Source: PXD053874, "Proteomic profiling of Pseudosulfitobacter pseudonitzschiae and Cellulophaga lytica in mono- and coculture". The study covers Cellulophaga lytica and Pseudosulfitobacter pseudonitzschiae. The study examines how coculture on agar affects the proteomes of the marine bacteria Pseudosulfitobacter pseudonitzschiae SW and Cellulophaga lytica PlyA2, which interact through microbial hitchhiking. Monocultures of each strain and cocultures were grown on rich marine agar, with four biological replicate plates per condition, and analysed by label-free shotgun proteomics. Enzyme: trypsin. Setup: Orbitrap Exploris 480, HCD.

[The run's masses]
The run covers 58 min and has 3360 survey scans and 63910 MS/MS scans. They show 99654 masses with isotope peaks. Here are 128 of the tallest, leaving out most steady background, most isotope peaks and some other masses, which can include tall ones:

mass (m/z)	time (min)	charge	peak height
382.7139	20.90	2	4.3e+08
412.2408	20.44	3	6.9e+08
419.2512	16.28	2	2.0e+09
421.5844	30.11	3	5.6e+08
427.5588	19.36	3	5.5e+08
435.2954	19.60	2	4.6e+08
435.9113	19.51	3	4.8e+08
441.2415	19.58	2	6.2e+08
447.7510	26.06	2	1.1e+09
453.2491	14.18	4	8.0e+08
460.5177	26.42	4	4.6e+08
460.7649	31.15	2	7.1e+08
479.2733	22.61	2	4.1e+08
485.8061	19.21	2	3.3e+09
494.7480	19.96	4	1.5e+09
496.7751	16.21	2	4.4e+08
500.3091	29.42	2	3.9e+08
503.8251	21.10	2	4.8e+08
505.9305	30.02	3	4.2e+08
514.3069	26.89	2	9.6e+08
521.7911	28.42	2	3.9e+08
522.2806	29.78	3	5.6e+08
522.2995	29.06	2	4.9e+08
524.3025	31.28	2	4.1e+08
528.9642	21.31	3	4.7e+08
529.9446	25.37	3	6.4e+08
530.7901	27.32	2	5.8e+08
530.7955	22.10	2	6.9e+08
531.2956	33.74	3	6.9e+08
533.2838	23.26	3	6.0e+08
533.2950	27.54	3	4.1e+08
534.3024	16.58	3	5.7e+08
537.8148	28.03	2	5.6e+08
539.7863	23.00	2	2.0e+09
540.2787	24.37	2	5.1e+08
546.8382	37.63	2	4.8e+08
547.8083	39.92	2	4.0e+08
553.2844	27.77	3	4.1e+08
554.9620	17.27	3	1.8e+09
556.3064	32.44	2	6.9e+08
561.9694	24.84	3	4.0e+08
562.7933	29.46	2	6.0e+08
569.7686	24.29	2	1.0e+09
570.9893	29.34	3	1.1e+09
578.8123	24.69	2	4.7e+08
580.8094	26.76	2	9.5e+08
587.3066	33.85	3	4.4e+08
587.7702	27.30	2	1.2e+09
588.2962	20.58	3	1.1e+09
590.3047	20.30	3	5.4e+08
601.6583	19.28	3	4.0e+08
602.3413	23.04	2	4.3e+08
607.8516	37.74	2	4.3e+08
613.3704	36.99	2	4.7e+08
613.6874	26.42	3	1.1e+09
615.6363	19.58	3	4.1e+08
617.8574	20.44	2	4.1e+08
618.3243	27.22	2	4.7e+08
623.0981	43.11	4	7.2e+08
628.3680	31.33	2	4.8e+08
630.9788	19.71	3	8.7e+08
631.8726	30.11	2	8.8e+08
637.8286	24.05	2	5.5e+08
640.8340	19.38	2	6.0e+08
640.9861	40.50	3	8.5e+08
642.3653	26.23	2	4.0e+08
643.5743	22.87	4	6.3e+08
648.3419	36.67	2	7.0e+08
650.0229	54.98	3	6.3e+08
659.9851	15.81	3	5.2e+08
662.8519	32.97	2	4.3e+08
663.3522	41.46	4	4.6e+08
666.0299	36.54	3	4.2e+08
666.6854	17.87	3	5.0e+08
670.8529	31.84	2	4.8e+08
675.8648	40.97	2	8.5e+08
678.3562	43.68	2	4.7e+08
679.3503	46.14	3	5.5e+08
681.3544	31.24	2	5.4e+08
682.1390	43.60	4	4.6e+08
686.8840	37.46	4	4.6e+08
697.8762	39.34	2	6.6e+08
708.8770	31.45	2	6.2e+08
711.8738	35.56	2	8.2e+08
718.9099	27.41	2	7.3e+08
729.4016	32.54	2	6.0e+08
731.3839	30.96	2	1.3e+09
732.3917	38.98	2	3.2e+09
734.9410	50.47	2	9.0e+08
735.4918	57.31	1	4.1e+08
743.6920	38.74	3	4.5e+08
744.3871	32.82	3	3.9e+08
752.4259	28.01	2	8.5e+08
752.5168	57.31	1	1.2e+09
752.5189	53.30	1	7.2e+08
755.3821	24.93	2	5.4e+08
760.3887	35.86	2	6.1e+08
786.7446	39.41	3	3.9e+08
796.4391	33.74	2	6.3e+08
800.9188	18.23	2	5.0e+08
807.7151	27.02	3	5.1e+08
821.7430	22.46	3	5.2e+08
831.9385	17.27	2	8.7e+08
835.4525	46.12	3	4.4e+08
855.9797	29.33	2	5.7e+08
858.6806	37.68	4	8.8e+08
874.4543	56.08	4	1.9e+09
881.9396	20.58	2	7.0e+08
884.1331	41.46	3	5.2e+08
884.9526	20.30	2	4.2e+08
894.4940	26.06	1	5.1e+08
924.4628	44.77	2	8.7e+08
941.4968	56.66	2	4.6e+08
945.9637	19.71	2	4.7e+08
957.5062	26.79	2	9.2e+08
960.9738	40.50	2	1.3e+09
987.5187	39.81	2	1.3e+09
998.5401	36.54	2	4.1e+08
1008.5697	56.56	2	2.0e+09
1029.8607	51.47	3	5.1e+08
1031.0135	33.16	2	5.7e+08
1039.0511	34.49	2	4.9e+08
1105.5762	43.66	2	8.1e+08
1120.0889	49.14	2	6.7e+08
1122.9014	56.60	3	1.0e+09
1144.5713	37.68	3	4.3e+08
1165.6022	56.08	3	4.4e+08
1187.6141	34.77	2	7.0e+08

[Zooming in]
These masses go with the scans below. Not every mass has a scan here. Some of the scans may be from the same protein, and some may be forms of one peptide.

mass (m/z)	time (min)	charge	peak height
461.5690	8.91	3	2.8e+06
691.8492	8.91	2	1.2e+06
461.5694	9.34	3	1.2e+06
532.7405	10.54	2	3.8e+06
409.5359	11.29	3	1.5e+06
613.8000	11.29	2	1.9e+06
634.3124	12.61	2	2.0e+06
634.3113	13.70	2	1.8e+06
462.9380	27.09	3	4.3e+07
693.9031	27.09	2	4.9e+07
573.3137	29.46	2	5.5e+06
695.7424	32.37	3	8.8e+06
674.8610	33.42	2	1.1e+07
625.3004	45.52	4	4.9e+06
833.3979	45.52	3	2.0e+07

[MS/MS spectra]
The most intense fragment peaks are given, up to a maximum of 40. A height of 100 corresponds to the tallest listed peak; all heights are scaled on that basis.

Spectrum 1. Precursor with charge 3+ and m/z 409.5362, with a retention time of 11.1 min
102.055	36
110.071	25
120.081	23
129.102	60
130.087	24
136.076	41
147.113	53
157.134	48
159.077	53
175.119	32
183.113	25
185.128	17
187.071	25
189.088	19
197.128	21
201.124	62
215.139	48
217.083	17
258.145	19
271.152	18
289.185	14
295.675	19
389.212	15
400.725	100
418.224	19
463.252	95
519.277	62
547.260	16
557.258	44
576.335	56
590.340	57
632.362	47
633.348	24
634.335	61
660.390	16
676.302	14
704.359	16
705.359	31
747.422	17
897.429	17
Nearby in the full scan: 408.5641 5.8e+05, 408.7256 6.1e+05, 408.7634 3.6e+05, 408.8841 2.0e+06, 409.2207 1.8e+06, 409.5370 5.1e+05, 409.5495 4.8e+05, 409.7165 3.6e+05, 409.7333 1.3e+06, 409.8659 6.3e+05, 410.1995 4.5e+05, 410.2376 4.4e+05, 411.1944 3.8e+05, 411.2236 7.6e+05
What each peak is:
| m/z | ion |
|---|---|
| 147.113 | y1 |
| 897.429 | y8 |
| 557.258 | y10^2 |
| 201.124 | b2 |
| 129.102 | y1-H2O |
| 130.087 | y1-NH3 |
| 183.113 | b2-H2O |
| 102.055 | imm(E) |
| 120.081 | imm(F) |
Likeliest peptide: ISESDKDFASK (confidence 0.90)

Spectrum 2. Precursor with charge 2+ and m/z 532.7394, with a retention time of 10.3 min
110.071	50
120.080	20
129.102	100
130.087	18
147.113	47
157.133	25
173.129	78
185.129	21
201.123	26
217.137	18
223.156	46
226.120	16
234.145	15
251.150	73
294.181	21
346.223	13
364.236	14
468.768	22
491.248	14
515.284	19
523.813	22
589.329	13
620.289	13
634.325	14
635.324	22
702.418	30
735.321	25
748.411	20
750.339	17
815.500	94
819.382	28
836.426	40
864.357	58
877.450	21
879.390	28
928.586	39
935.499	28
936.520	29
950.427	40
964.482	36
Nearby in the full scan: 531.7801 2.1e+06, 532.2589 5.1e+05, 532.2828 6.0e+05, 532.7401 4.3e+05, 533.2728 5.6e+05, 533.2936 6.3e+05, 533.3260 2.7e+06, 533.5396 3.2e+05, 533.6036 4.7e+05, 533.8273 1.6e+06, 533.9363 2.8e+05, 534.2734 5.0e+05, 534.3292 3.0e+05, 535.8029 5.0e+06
What each peak is:
| m/z | ion |
|---|---|
| 147.113 | y1 |
| 234.145 | y2 |
| 620.289 | y6 |
| 735.321 | y7 |
| 864.357 | y8 |
| 201.123 | b2 |
| 129.102 | y1-H2O |
| 130.087 | y1-NH3 |
| 173.129 | a2 |
Likeliest peptide: SLEDADEASK (confidence 0.90)
Probable co-eluting peptide: HLILEANKK/2 at m/z 533.33, with b2 251.150, b3 364.236, y5 589.329, y6 702.418, y7 815.500, y8 928.586

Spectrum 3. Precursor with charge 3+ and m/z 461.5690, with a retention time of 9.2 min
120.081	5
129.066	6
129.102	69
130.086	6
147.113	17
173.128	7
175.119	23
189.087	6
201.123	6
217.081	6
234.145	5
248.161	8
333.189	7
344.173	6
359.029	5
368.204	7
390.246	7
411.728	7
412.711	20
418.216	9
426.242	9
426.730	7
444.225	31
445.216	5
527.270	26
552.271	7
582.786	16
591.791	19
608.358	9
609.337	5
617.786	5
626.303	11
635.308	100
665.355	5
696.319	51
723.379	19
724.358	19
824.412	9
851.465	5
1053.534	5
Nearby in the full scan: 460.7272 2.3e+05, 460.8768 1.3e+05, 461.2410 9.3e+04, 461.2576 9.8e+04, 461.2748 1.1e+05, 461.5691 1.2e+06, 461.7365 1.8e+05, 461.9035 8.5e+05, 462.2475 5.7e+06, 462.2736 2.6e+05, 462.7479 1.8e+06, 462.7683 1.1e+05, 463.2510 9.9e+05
Against scan 1, this peptide measures about 156.10 Da heavier. The peaks in common include scan 1's b2. Shifted by that mass, divided by the ion's charge: scan 1's y8 to 1053.534 (y9 here), y10^2 to 635.308 (y11^2 here).
What each peak is:
| m/z | ion |
|---|---|
| 175.119 | y1 |
| 390.246 | y3 |
| 608.358 | y5 |
| 723.379 | y6 |
| 426.242 | y7^2 |
| 1053.534 | y9 |
| 527.270 | y9^2 |
| 591.791 | y10^2 |
| 635.308 | y11^2 |
| 201.123 | b2 |
| 582.786 | y10-H2O^2 |
| 626.303 | y11-H2O^2 |
| 173.128 | a2 |
| 189.087 | internal SE-CO |
| 217.081 | internal SE |
| 120.081 | imm(F) |
Likeliest peptide: ISESDKDFASKR (confidence 0.99)

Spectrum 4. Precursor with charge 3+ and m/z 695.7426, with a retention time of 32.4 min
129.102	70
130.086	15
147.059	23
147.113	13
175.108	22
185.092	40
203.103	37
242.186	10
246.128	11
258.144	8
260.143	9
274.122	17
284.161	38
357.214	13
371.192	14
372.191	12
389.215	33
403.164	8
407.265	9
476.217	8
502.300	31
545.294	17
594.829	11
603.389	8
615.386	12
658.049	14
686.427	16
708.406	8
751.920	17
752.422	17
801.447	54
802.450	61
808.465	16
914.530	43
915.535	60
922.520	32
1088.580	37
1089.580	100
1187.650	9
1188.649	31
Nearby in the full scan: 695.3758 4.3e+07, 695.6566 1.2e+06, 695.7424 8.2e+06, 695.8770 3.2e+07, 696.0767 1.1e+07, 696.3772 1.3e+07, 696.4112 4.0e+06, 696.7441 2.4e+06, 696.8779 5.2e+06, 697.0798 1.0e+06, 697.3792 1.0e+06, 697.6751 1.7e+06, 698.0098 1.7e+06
What each peak is:
| m/z | ion |
|---|---|
| 147.113 | y1 |
| 407.265 | y3 |
| 603.389 | y5 |
| 708.406 | y13^2 |
| 751.920 | y14^2 |
| 808.465 | y15^2 |
| 922.520 | y17^2 |
| 658.049 | y18^3 |
| 242.186 | b2 |
| 357.214 | b3 |
| 129.102 | y1-H2O |
| 130.086 | y1-NH3 |
| 752.422 | y14^2 isotope |
Likeliest peptide: IKDILSGLANNTKNPVFLK (confidence 0.90)

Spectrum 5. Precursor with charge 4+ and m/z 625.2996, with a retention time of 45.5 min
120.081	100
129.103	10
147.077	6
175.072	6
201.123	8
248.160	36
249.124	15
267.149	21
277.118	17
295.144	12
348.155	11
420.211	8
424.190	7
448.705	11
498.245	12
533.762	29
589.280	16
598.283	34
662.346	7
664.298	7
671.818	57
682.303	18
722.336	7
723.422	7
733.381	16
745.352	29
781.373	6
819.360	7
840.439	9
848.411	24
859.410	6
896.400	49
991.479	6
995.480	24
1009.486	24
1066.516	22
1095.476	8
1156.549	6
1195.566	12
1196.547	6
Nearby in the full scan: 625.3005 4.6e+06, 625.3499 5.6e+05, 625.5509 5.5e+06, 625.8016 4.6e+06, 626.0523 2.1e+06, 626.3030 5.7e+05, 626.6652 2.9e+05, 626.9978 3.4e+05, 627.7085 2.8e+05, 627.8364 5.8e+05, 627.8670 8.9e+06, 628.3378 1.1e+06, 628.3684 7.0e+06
What each peak is:
| m/z | ion |
|---|---|
| 248.160 | y2 |
| 420.211 | y4 |
| 662.346 | y6 |
| 733.381 | y7 |
| 848.411 | y8 |
| 995.480 | y9 |
| 498.245 | y9^2 |
| 1066.516 | y10 |
| 533.762 | y10^2 |
| 1195.566 | y11 |
| 598.283 | y11^2 |
| 671.818 | y12^2 |
| 745.352 | y13^2 |
| 859.410 | y15^2 |
| 175.072 | b2 |
| 682.303 | b6 |
| 781.373 | b7 |
| 896.400 | b8 |
| 448.705 | b8^2 |
| 1009.486 | b9 |
| 1156.549 | b10 |
| 129.103 | y1-H2O |
| 589.280 | y11-H2O^2 |
| 664.298 | b6-H2O |
| 991.479 | b9-H2O |
| 147.077 | a2 |
| 249.124 | internal FE-CO |
| 267.149 | internal FF-CO |
| 277.118 | internal FE |
| 295.144 | internal FF |
| 348.155 | internal FEA |
| 424.190 | internal FFE |
| 120.081 | imm(F) |
Likeliest peptide: SSDKTYVDLFFEAFDANKGDTK (confidence 0.99)

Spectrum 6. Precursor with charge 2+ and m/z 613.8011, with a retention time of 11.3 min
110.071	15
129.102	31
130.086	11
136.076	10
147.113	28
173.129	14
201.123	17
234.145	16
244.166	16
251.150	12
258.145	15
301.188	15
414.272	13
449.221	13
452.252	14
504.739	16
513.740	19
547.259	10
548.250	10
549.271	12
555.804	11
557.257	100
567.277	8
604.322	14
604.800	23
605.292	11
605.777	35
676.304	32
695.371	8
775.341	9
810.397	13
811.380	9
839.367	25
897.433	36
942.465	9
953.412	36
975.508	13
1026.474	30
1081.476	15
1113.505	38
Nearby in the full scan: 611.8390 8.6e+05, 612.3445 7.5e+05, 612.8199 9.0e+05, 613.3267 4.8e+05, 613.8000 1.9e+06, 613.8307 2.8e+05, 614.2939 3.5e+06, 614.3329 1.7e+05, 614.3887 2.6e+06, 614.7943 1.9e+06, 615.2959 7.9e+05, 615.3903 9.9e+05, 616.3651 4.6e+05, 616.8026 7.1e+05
Same neutral mass as scan 1, at another charge and at about the same time. Recurring here: scan 1's b2, y1, y8 and y10^2.
What each peak is:
| m/z | ion |
|---|---|
| 147.113 | y1 |
| 234.145 | y2 |
| 452.252 | y4 |
| 567.277 | y5 |
| 695.371 | y6 |
| 810.397 | y7 |
| 897.433 | y8 |
| 449.221 | y8^2 |
| 1026.474 | y9 |
| 513.740 | y9^2 |
| 1113.505 | y10 |
| 557.257 | y10^2 |
| 201.123 | b2 |
| 775.341 | b7 |
| 129.102 | y1-H2O |
| 130.086 | y1-NH3 |
| 549.271 | y5-H2O |
| 504.739 | y9-H2O^2 |
| 548.250 | y10-H2O^2 |
| 173.129 | a2 |
| 604.800 | precursor-H2O^2 |
| 605.292 | precursor-NH3^2 |
Likeliest peptide: ISESDKDFASK (confidence 0.99)
Probable co-eluting peptide: NRFEEYNQK/2 at m/z 614.29, with b4 547.259, b5 676.304, b6 839.367, b7 953.412, b8 1081.476

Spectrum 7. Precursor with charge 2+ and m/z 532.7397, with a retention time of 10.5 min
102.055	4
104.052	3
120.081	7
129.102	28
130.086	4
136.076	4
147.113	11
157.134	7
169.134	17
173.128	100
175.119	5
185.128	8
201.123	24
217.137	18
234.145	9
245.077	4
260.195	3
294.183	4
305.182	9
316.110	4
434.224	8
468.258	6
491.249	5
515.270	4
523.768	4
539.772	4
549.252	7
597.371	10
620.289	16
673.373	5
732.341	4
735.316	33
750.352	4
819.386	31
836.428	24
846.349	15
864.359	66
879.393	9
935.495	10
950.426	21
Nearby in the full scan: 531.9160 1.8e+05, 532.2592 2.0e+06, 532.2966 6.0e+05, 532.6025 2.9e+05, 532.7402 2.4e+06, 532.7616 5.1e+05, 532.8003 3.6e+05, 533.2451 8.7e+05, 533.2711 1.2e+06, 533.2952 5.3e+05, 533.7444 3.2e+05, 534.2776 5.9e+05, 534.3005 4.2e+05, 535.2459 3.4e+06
Same precursor as scan 2 and at about the same time. Shared peaks include that scan's b2, y1, y2, y6, y7 and y8.
What each peak is:
| m/z | ion |
|---|---|
| 147.113 | y1 |
| 234.145 | y2 |
| 305.182 | y3 |
| 434.224 | y4 |
| 549.252 | y5 |
| 620.289 | y6 |
| 735.316 | y7 |
| 864.359 | y8 |
| 201.123 | b2 |
| 129.102 | y1-H2O |
| 130.086 | y1-NH3 |
| 846.349 | y8-H2O |
| 173.128 | a2 |
| 245.077 | internal ED |
| 102.055 | imm(E) |
Likeliest peptide: SLEDADEASK (confidence 0.99)

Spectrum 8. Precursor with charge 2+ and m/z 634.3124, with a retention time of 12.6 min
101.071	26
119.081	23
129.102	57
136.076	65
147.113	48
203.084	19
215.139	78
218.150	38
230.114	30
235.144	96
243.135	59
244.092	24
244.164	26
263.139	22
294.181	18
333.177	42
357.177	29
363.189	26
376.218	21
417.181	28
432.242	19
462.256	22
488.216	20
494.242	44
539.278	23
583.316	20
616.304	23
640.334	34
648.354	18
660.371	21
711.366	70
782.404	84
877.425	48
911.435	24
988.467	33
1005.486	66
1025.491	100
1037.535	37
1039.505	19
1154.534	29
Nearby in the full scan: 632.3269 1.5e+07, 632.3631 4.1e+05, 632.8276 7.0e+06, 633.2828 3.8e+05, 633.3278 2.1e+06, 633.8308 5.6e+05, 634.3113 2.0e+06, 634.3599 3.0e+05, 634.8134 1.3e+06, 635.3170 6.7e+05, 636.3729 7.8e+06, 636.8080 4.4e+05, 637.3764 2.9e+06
What each peak is:
| m/z | ion |
|---|---|
| 147.113 | y1 |
| 376.218 | y4 |
| 539.278 | y5 |
| 640.334 | y6 |
| 711.366 | y7 |
| 782.404 | y8 |
| 911.435 | y9 |
| 1025.491 | y10 |
| 1154.534 | y11 |
| 243.135 | b2 |
| 357.177 | b3 |
| 129.102 | y1-H2O |
| 215.139 | a2 |
| 230.114 | internal AAS |
| 244.092 | internal EN |
| 136.076 | imm(Y) |
Likeliest peptide: IENEAATYAASK (confidence 0.99)

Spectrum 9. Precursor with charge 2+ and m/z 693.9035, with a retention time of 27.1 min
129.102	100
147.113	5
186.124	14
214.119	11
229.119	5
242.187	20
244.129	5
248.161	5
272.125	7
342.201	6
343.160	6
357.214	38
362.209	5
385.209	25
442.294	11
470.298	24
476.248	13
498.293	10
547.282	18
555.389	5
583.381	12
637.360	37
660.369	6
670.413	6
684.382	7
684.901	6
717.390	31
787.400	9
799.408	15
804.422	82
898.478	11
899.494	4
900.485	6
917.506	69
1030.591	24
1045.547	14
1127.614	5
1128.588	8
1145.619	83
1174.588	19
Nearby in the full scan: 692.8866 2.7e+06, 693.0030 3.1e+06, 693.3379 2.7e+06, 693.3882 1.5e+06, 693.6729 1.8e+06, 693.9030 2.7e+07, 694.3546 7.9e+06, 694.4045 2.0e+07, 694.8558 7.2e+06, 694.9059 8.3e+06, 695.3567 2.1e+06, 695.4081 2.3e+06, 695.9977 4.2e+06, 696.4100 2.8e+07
Relative to scan 4, this peptide measures about 698.41 Da lighter. The peaks in common include scan 4's b2, b3 and y1.
What each peak is:
| m/z | ion |
|---|---|
| 147.113 | y1 |
| 248.161 | y2 |
| 476.248 | y4 |
| 547.282 | y5 |
| 660.369 | y6 |
| 717.390 | y7 |
| 804.422 | y8 |
| 917.506 | y9 |
| 1030.591 | y10 |
| 1145.619 | y11 |
| 637.360 | y12^2 |
| 242.187 | b2 |
| 357.214 | b3 |
| 470.298 | b4 |
| 583.381 | b5 |
| 670.413 | b6 |
| 129.102 | y1-H2O |
| 787.400 | y8-NH3 |
| 899.494 | y9-H2O |
| 900.485 | y9-NH3 |
| 1127.614 | y11-H2O |
| 1128.588 | y11-NH3 |
| 555.389 | a5 |
| 684.901 | precursor-H2O^2 |
| 229.119 | internal DI |
| 244.129 | internal KD |
| 342.201 | internal DIL |
Likeliest peptide: IKDILSGLANNTK (confidence 0.99)
Probable co-eluting peptide: NVEFVDQNPIGR/2 at m/z 694.35, with b2 214.119, b3 343.160, y6 684.382, y7 799.408, y8 898.478, y9 1045.547, y10 1174.588

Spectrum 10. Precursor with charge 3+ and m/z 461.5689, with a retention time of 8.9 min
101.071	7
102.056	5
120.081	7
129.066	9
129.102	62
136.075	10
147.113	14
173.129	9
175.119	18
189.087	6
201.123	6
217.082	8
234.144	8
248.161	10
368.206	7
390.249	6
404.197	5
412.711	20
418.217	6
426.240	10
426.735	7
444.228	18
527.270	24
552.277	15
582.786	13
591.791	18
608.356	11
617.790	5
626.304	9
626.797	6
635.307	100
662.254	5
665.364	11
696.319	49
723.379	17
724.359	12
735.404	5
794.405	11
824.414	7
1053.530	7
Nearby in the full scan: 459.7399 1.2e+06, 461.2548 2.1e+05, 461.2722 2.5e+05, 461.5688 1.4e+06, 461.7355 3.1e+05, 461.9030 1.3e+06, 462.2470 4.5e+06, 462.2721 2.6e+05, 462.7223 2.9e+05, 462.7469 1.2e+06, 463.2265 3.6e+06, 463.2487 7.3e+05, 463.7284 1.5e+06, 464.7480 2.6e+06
Same precursor as scan 3 and at about the same time. Shared peaks include scan 3's y3, y5, y6, y7^2, y9, y9^2, y10^2 and y11^2.
What each peak is:
| m/z | ion |
|---|---|
| 175.119 | y1 |
| 390.249 | y3 |
| 608.356 | y5 |
| 723.379 | y6 |
| 426.240 | y7^2 |
| 1053.530 | y9 |
| 527.270 | y9^2 |
| 591.791 | y10^2 |
| 635.307 | y11^2 |
| 201.123 | b2 |
| 582.786 | y10-H2O^2 |
| 626.304 | y11-H2O^2 |
| 626.797 | y11-NH3^2 |
| 173.129 | a2 |
| 189.087 | internal SE-CO |
| 217.082 | internal SE |
| 102.056 | imm(E) |
| 120.081 | imm(F) |
Likeliest peptide: ISESDKDFASKR (confidence 0.99)

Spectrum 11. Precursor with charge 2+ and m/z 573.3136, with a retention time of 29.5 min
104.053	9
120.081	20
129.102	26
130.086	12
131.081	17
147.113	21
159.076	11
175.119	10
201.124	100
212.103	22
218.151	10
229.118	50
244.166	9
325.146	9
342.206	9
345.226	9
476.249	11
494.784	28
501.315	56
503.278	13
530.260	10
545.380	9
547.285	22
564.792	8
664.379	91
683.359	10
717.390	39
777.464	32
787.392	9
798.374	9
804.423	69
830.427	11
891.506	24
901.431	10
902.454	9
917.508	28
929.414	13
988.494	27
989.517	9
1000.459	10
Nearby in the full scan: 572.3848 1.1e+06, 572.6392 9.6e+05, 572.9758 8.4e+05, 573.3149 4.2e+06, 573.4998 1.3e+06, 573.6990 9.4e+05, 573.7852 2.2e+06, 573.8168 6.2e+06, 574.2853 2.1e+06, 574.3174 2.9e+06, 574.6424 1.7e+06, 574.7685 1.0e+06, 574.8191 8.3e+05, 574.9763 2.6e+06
Against scan 9, the neutral mass is about 241.18 Da lighter. The peaks in common include scan 9's y1, y4, y5, y7, y8 and y9. Moved by the same mass: that scan's b4 to 229.118 (b2 here), b5 to 342.206 (b3 here).
What each peak is:
| m/z | ion |
|---|---|
| 147.113 | y1 |
| 476.249 | y4 |
| 547.285 | y5 |
| 717.390 | y7 |
| 804.423 | y8 |
| 917.508 | y9 |
| 229.118 | b2 |
| 342.206 | b3 |
| 129.102 | y1-H2O |
| 130.086 | y1-NH3 |
| 530.260 | y5-NH3 |
| 787.392 | y8-NH3 |
| 201.124 | a2 |
| 564.792 | precursor-NH3^2 |
Likeliest peptide: DILSGLANNTK (confidence 0.99)

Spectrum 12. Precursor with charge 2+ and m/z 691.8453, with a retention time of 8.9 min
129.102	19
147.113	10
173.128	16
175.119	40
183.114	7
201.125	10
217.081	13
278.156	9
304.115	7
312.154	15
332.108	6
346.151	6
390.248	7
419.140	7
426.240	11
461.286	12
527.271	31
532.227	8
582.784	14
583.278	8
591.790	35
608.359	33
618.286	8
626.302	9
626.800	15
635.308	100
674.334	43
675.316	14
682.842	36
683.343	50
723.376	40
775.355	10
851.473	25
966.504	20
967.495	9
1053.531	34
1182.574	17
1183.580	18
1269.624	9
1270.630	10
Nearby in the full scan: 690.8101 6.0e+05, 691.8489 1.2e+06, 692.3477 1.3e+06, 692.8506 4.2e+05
Same neutral mass as scan 10, at another charge and at about the same time. Recurring here: that scan's y3, y5, y6, y7^2, y9, y9^2, y10^2 and y11^2.
What each peak is:
| m/z | ion |
|---|---|
| 175.119 | y1 |
| 390.248 | y3 |
| 461.286 | y4 |
| 608.359 | y5 |
| 723.376 | y6 |
| 851.473 | y7 |
| 426.240 | y7^2 |
| 966.504 | y8 |
| 1053.531 | y9 |
| 527.271 | y9^2 |
| 1182.574 | y10 |
| 591.790 | y10^2 |
| 1269.624 | y11 |
| 635.308 | y11^2 |
| 201.125 | b2 |
| 532.227 | b5 |
| 775.355 | b7 |
| 582.784 | y10-H2O^2 |
| 583.278 | y10-NH3^2 |
| 626.302 | y11-H2O^2 |
| 626.800 | y11-NH3^2 |
| 183.114 | b2-H2O |
| 312.154 | b3-H2O |
| 173.128 | a2 |
| 682.842 | precursor-H2O^2 |
| 683.343 | precursor-NH3^2 |
| 217.081 | internal SE |
| 304.115 | internal SES |
| 332.108 | internal ESD |
| 419.140 | internal SESD |
| 1183.580 | y10 isotope |
| 1270.630 | y11 isotope |
Likeliest peptide: ISESDKDFASKR (confidence 0.90)

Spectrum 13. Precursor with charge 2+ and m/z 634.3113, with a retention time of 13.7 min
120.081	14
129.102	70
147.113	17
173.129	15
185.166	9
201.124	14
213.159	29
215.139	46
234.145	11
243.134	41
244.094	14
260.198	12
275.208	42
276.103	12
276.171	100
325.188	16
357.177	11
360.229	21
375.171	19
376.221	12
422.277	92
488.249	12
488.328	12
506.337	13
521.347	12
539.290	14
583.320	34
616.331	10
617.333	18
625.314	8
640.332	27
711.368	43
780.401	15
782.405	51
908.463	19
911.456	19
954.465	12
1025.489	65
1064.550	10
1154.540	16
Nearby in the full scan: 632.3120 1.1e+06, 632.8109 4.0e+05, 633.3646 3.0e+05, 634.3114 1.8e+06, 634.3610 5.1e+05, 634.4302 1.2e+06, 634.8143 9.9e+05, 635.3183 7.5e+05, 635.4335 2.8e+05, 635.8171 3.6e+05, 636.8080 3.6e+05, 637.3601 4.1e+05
Same precursor as scan 8. Recurring here: scan 8's b3, y1, y4, y6, y7, y8, y10 and y11.
What each peak is:
| m/z | ion |
|---|---|
| 147.113 | y1 |
| 234.145 | y2 |
| 376.221 | y4 |
| 640.332 | y6 |
| 711.368 | y7 |
| 782.405 | y8 |
| 911.456 | y9 |
| 1025.489 | y10 |
| 1154.540 | y11 |
| 243.134 | b2 |
| 357.177 | b3 |
| 129.102 | y1-H2O |
| 215.139 | a2 |
| 625.314 | precursor-H2O^2 |
Likeliest peptide: IENEAATYAASK (confidence 0.99)

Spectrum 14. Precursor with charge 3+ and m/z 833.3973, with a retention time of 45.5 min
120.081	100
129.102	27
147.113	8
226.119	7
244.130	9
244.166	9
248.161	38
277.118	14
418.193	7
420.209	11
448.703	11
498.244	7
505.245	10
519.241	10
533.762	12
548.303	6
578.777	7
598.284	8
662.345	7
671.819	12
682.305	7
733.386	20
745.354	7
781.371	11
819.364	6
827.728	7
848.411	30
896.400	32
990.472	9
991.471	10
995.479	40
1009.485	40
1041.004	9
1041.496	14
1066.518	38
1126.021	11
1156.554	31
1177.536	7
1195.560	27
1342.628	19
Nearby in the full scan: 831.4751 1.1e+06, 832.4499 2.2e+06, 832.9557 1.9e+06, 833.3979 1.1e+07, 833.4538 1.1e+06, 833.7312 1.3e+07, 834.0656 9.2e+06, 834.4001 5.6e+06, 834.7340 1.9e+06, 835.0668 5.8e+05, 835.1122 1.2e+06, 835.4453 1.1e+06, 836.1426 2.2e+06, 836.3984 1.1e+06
Same neutral mass as scan 5, in a different charge state and at about the same time. Shared peaks include scan 5's y9, y9^2, y10, y10^2, y11, y11^2, y12^2 and y13^2.
What each peak is:
| m/z | ion |
|---|---|
| 147.113 | y1 |
| 248.161 | y2 |
| 420.209 | y4 |
| 548.303 | y5 |
| 662.345 | y6 |
| 733.386 | y7 |
| 848.411 | y8 |
| 995.479 | y9 |
| 498.244 | y9^2 |
| 1066.518 | y10 |
| 533.762 | y10^2 |
| 1195.560 | y11 |
| 598.284 | y11^2 |
| 1342.628 | y12 |
| 671.819 | y12^2 |
| 745.354 | y13^2 |
| 990.472 | y17^2 |
| 1041.004 | y18^2 |
| 418.193 | b4 |
| 519.241 | b5 |
| 682.305 | b6 |
| 781.371 | b7 |
| 896.400 | b8 |
| 448.703 | b8^2 |
| 1009.485 | b9 |
| 505.245 | b9^2 |
| 1156.554 | b10 |
| 578.777 | b10^2 |
| 1126.021 | b20^2 |
| 129.102 | y1-H2O |
| 991.471 | b9-H2O |
| 827.728 | precursor-NH3^3 |
| 244.130 | internal DK |
| 277.118 | internal FE |
| 120.081 | imm(F) |
| 1041.496 | y18^2 isotope |
Likeliest peptide: SSDKTYVDLFFEAFDANKGDTK (confidence 0.99)

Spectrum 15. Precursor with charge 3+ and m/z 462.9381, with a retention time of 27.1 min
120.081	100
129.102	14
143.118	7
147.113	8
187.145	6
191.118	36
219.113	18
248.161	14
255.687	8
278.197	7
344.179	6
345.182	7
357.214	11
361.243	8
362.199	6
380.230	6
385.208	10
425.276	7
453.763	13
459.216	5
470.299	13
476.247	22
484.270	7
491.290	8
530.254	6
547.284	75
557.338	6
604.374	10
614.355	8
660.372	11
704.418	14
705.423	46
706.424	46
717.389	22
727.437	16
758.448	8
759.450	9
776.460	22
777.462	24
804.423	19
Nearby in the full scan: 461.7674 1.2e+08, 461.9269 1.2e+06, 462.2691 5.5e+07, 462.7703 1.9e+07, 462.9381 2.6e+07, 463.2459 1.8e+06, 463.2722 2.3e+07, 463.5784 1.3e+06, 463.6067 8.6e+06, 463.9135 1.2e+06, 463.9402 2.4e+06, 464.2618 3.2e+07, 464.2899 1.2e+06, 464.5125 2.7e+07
Same neutral mass as scan 9, at another charge and at about the same time. Shared peaks include that scan's b4, y1, y2, y4, y5, y6, y7 and y8.
What each peak is:
| m/z | ion |
|---|---|
| 147.113 | y1 |
| 248.161 | y2 |
| 476.247 | y4 |
| 547.284 | y5 |
| 660.372 | y6 |
| 717.389 | y7 |
| 804.423 | y8 |
| 357.214 | b3 |
| 470.299 | b4 |
| 727.437 | b7 |
| 129.102 | y1-H2O |
| 459.216 | y4-NH3 |
| 530.254 | y5-NH3 |
Likeliest peptide: IKDILSGLANNTK (confidence 0.99)

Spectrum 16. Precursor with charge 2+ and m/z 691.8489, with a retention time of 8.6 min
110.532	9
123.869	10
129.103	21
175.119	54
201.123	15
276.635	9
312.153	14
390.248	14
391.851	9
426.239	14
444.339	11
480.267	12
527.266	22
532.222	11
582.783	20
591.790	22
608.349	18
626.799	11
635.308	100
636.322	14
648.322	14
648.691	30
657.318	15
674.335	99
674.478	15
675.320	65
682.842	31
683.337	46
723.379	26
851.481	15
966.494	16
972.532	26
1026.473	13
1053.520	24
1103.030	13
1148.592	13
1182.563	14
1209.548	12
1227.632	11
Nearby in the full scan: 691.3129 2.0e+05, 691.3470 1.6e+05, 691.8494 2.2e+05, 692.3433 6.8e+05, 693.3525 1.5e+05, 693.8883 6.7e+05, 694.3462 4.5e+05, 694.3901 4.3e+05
The same neutral mass as scan 10, at another charge and at about the same time. The peaks in common include scan 10's y3, y5, y6, y7^2, y9, y9^2, y10^2 and y11^2.
What each peak is:
| m/z | ion |
|---|---|
| 175.119 | y1 |
| 390.248 | y3 |
| 608.349 | y5 |
| 723.379 | y6 |
| 851.481 | y7 |
| 426.239 | y7^2 |
| 966.494 | y8 |
| 1053.520 | y9 |
| 527.266 | y9^2 |
| 1182.563 | y10 |
| 591.790 | y10^2 |
| 635.308 | y11^2 |
| 201.123 | b2 |
| 532.222 | b5 |
| 582.783 | y10-H2O^2 |
| 626.799 | y11-NH3^2 |
| 312.153 | b3-H2O |
| 682.842 | precursor-H2O^2 |
| 683.337 | precursor-NH3^2 |
Likeliest peptide: ISESDKDFASKR (confidence 0.99)

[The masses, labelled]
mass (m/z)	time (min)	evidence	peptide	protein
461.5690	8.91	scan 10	ISESDKDFASKR	secD
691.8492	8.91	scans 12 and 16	ISESDKDFASKR	secD
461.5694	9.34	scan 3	ISESDKDFASKR	secD
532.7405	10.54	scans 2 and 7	SLEDADEASK	secD
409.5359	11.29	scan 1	ISESDKDFASK	secD
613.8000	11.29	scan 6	ISESDKDFASK	secD
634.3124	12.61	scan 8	IENEAATYAASK	secD
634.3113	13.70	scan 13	IENEAATYAASK	secD
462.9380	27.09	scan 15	IKDILSGLANNTK	secD
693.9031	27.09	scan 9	IKDILSGLANNTK	secD
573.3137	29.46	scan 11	DILSGLANNTK	secD
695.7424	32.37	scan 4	IKDILSGLANNTKNPVFLK	secD
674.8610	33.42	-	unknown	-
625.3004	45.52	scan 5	SSDKTYVDLFFEAFDANKGDTK	secD
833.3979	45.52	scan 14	SSDKTYVDLFFEAFDANKGDTK	secD

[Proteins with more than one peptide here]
- Scans 1, 2, 3, 4, 5, 6, 7, 8, 9, 10, 11, 12, 13, 14, 15 and 16: 8 peptides of Multifunctional fusion protein (secD, F0RGC4). These scans cover residues 31-54 and 102-152 of its 999 residues.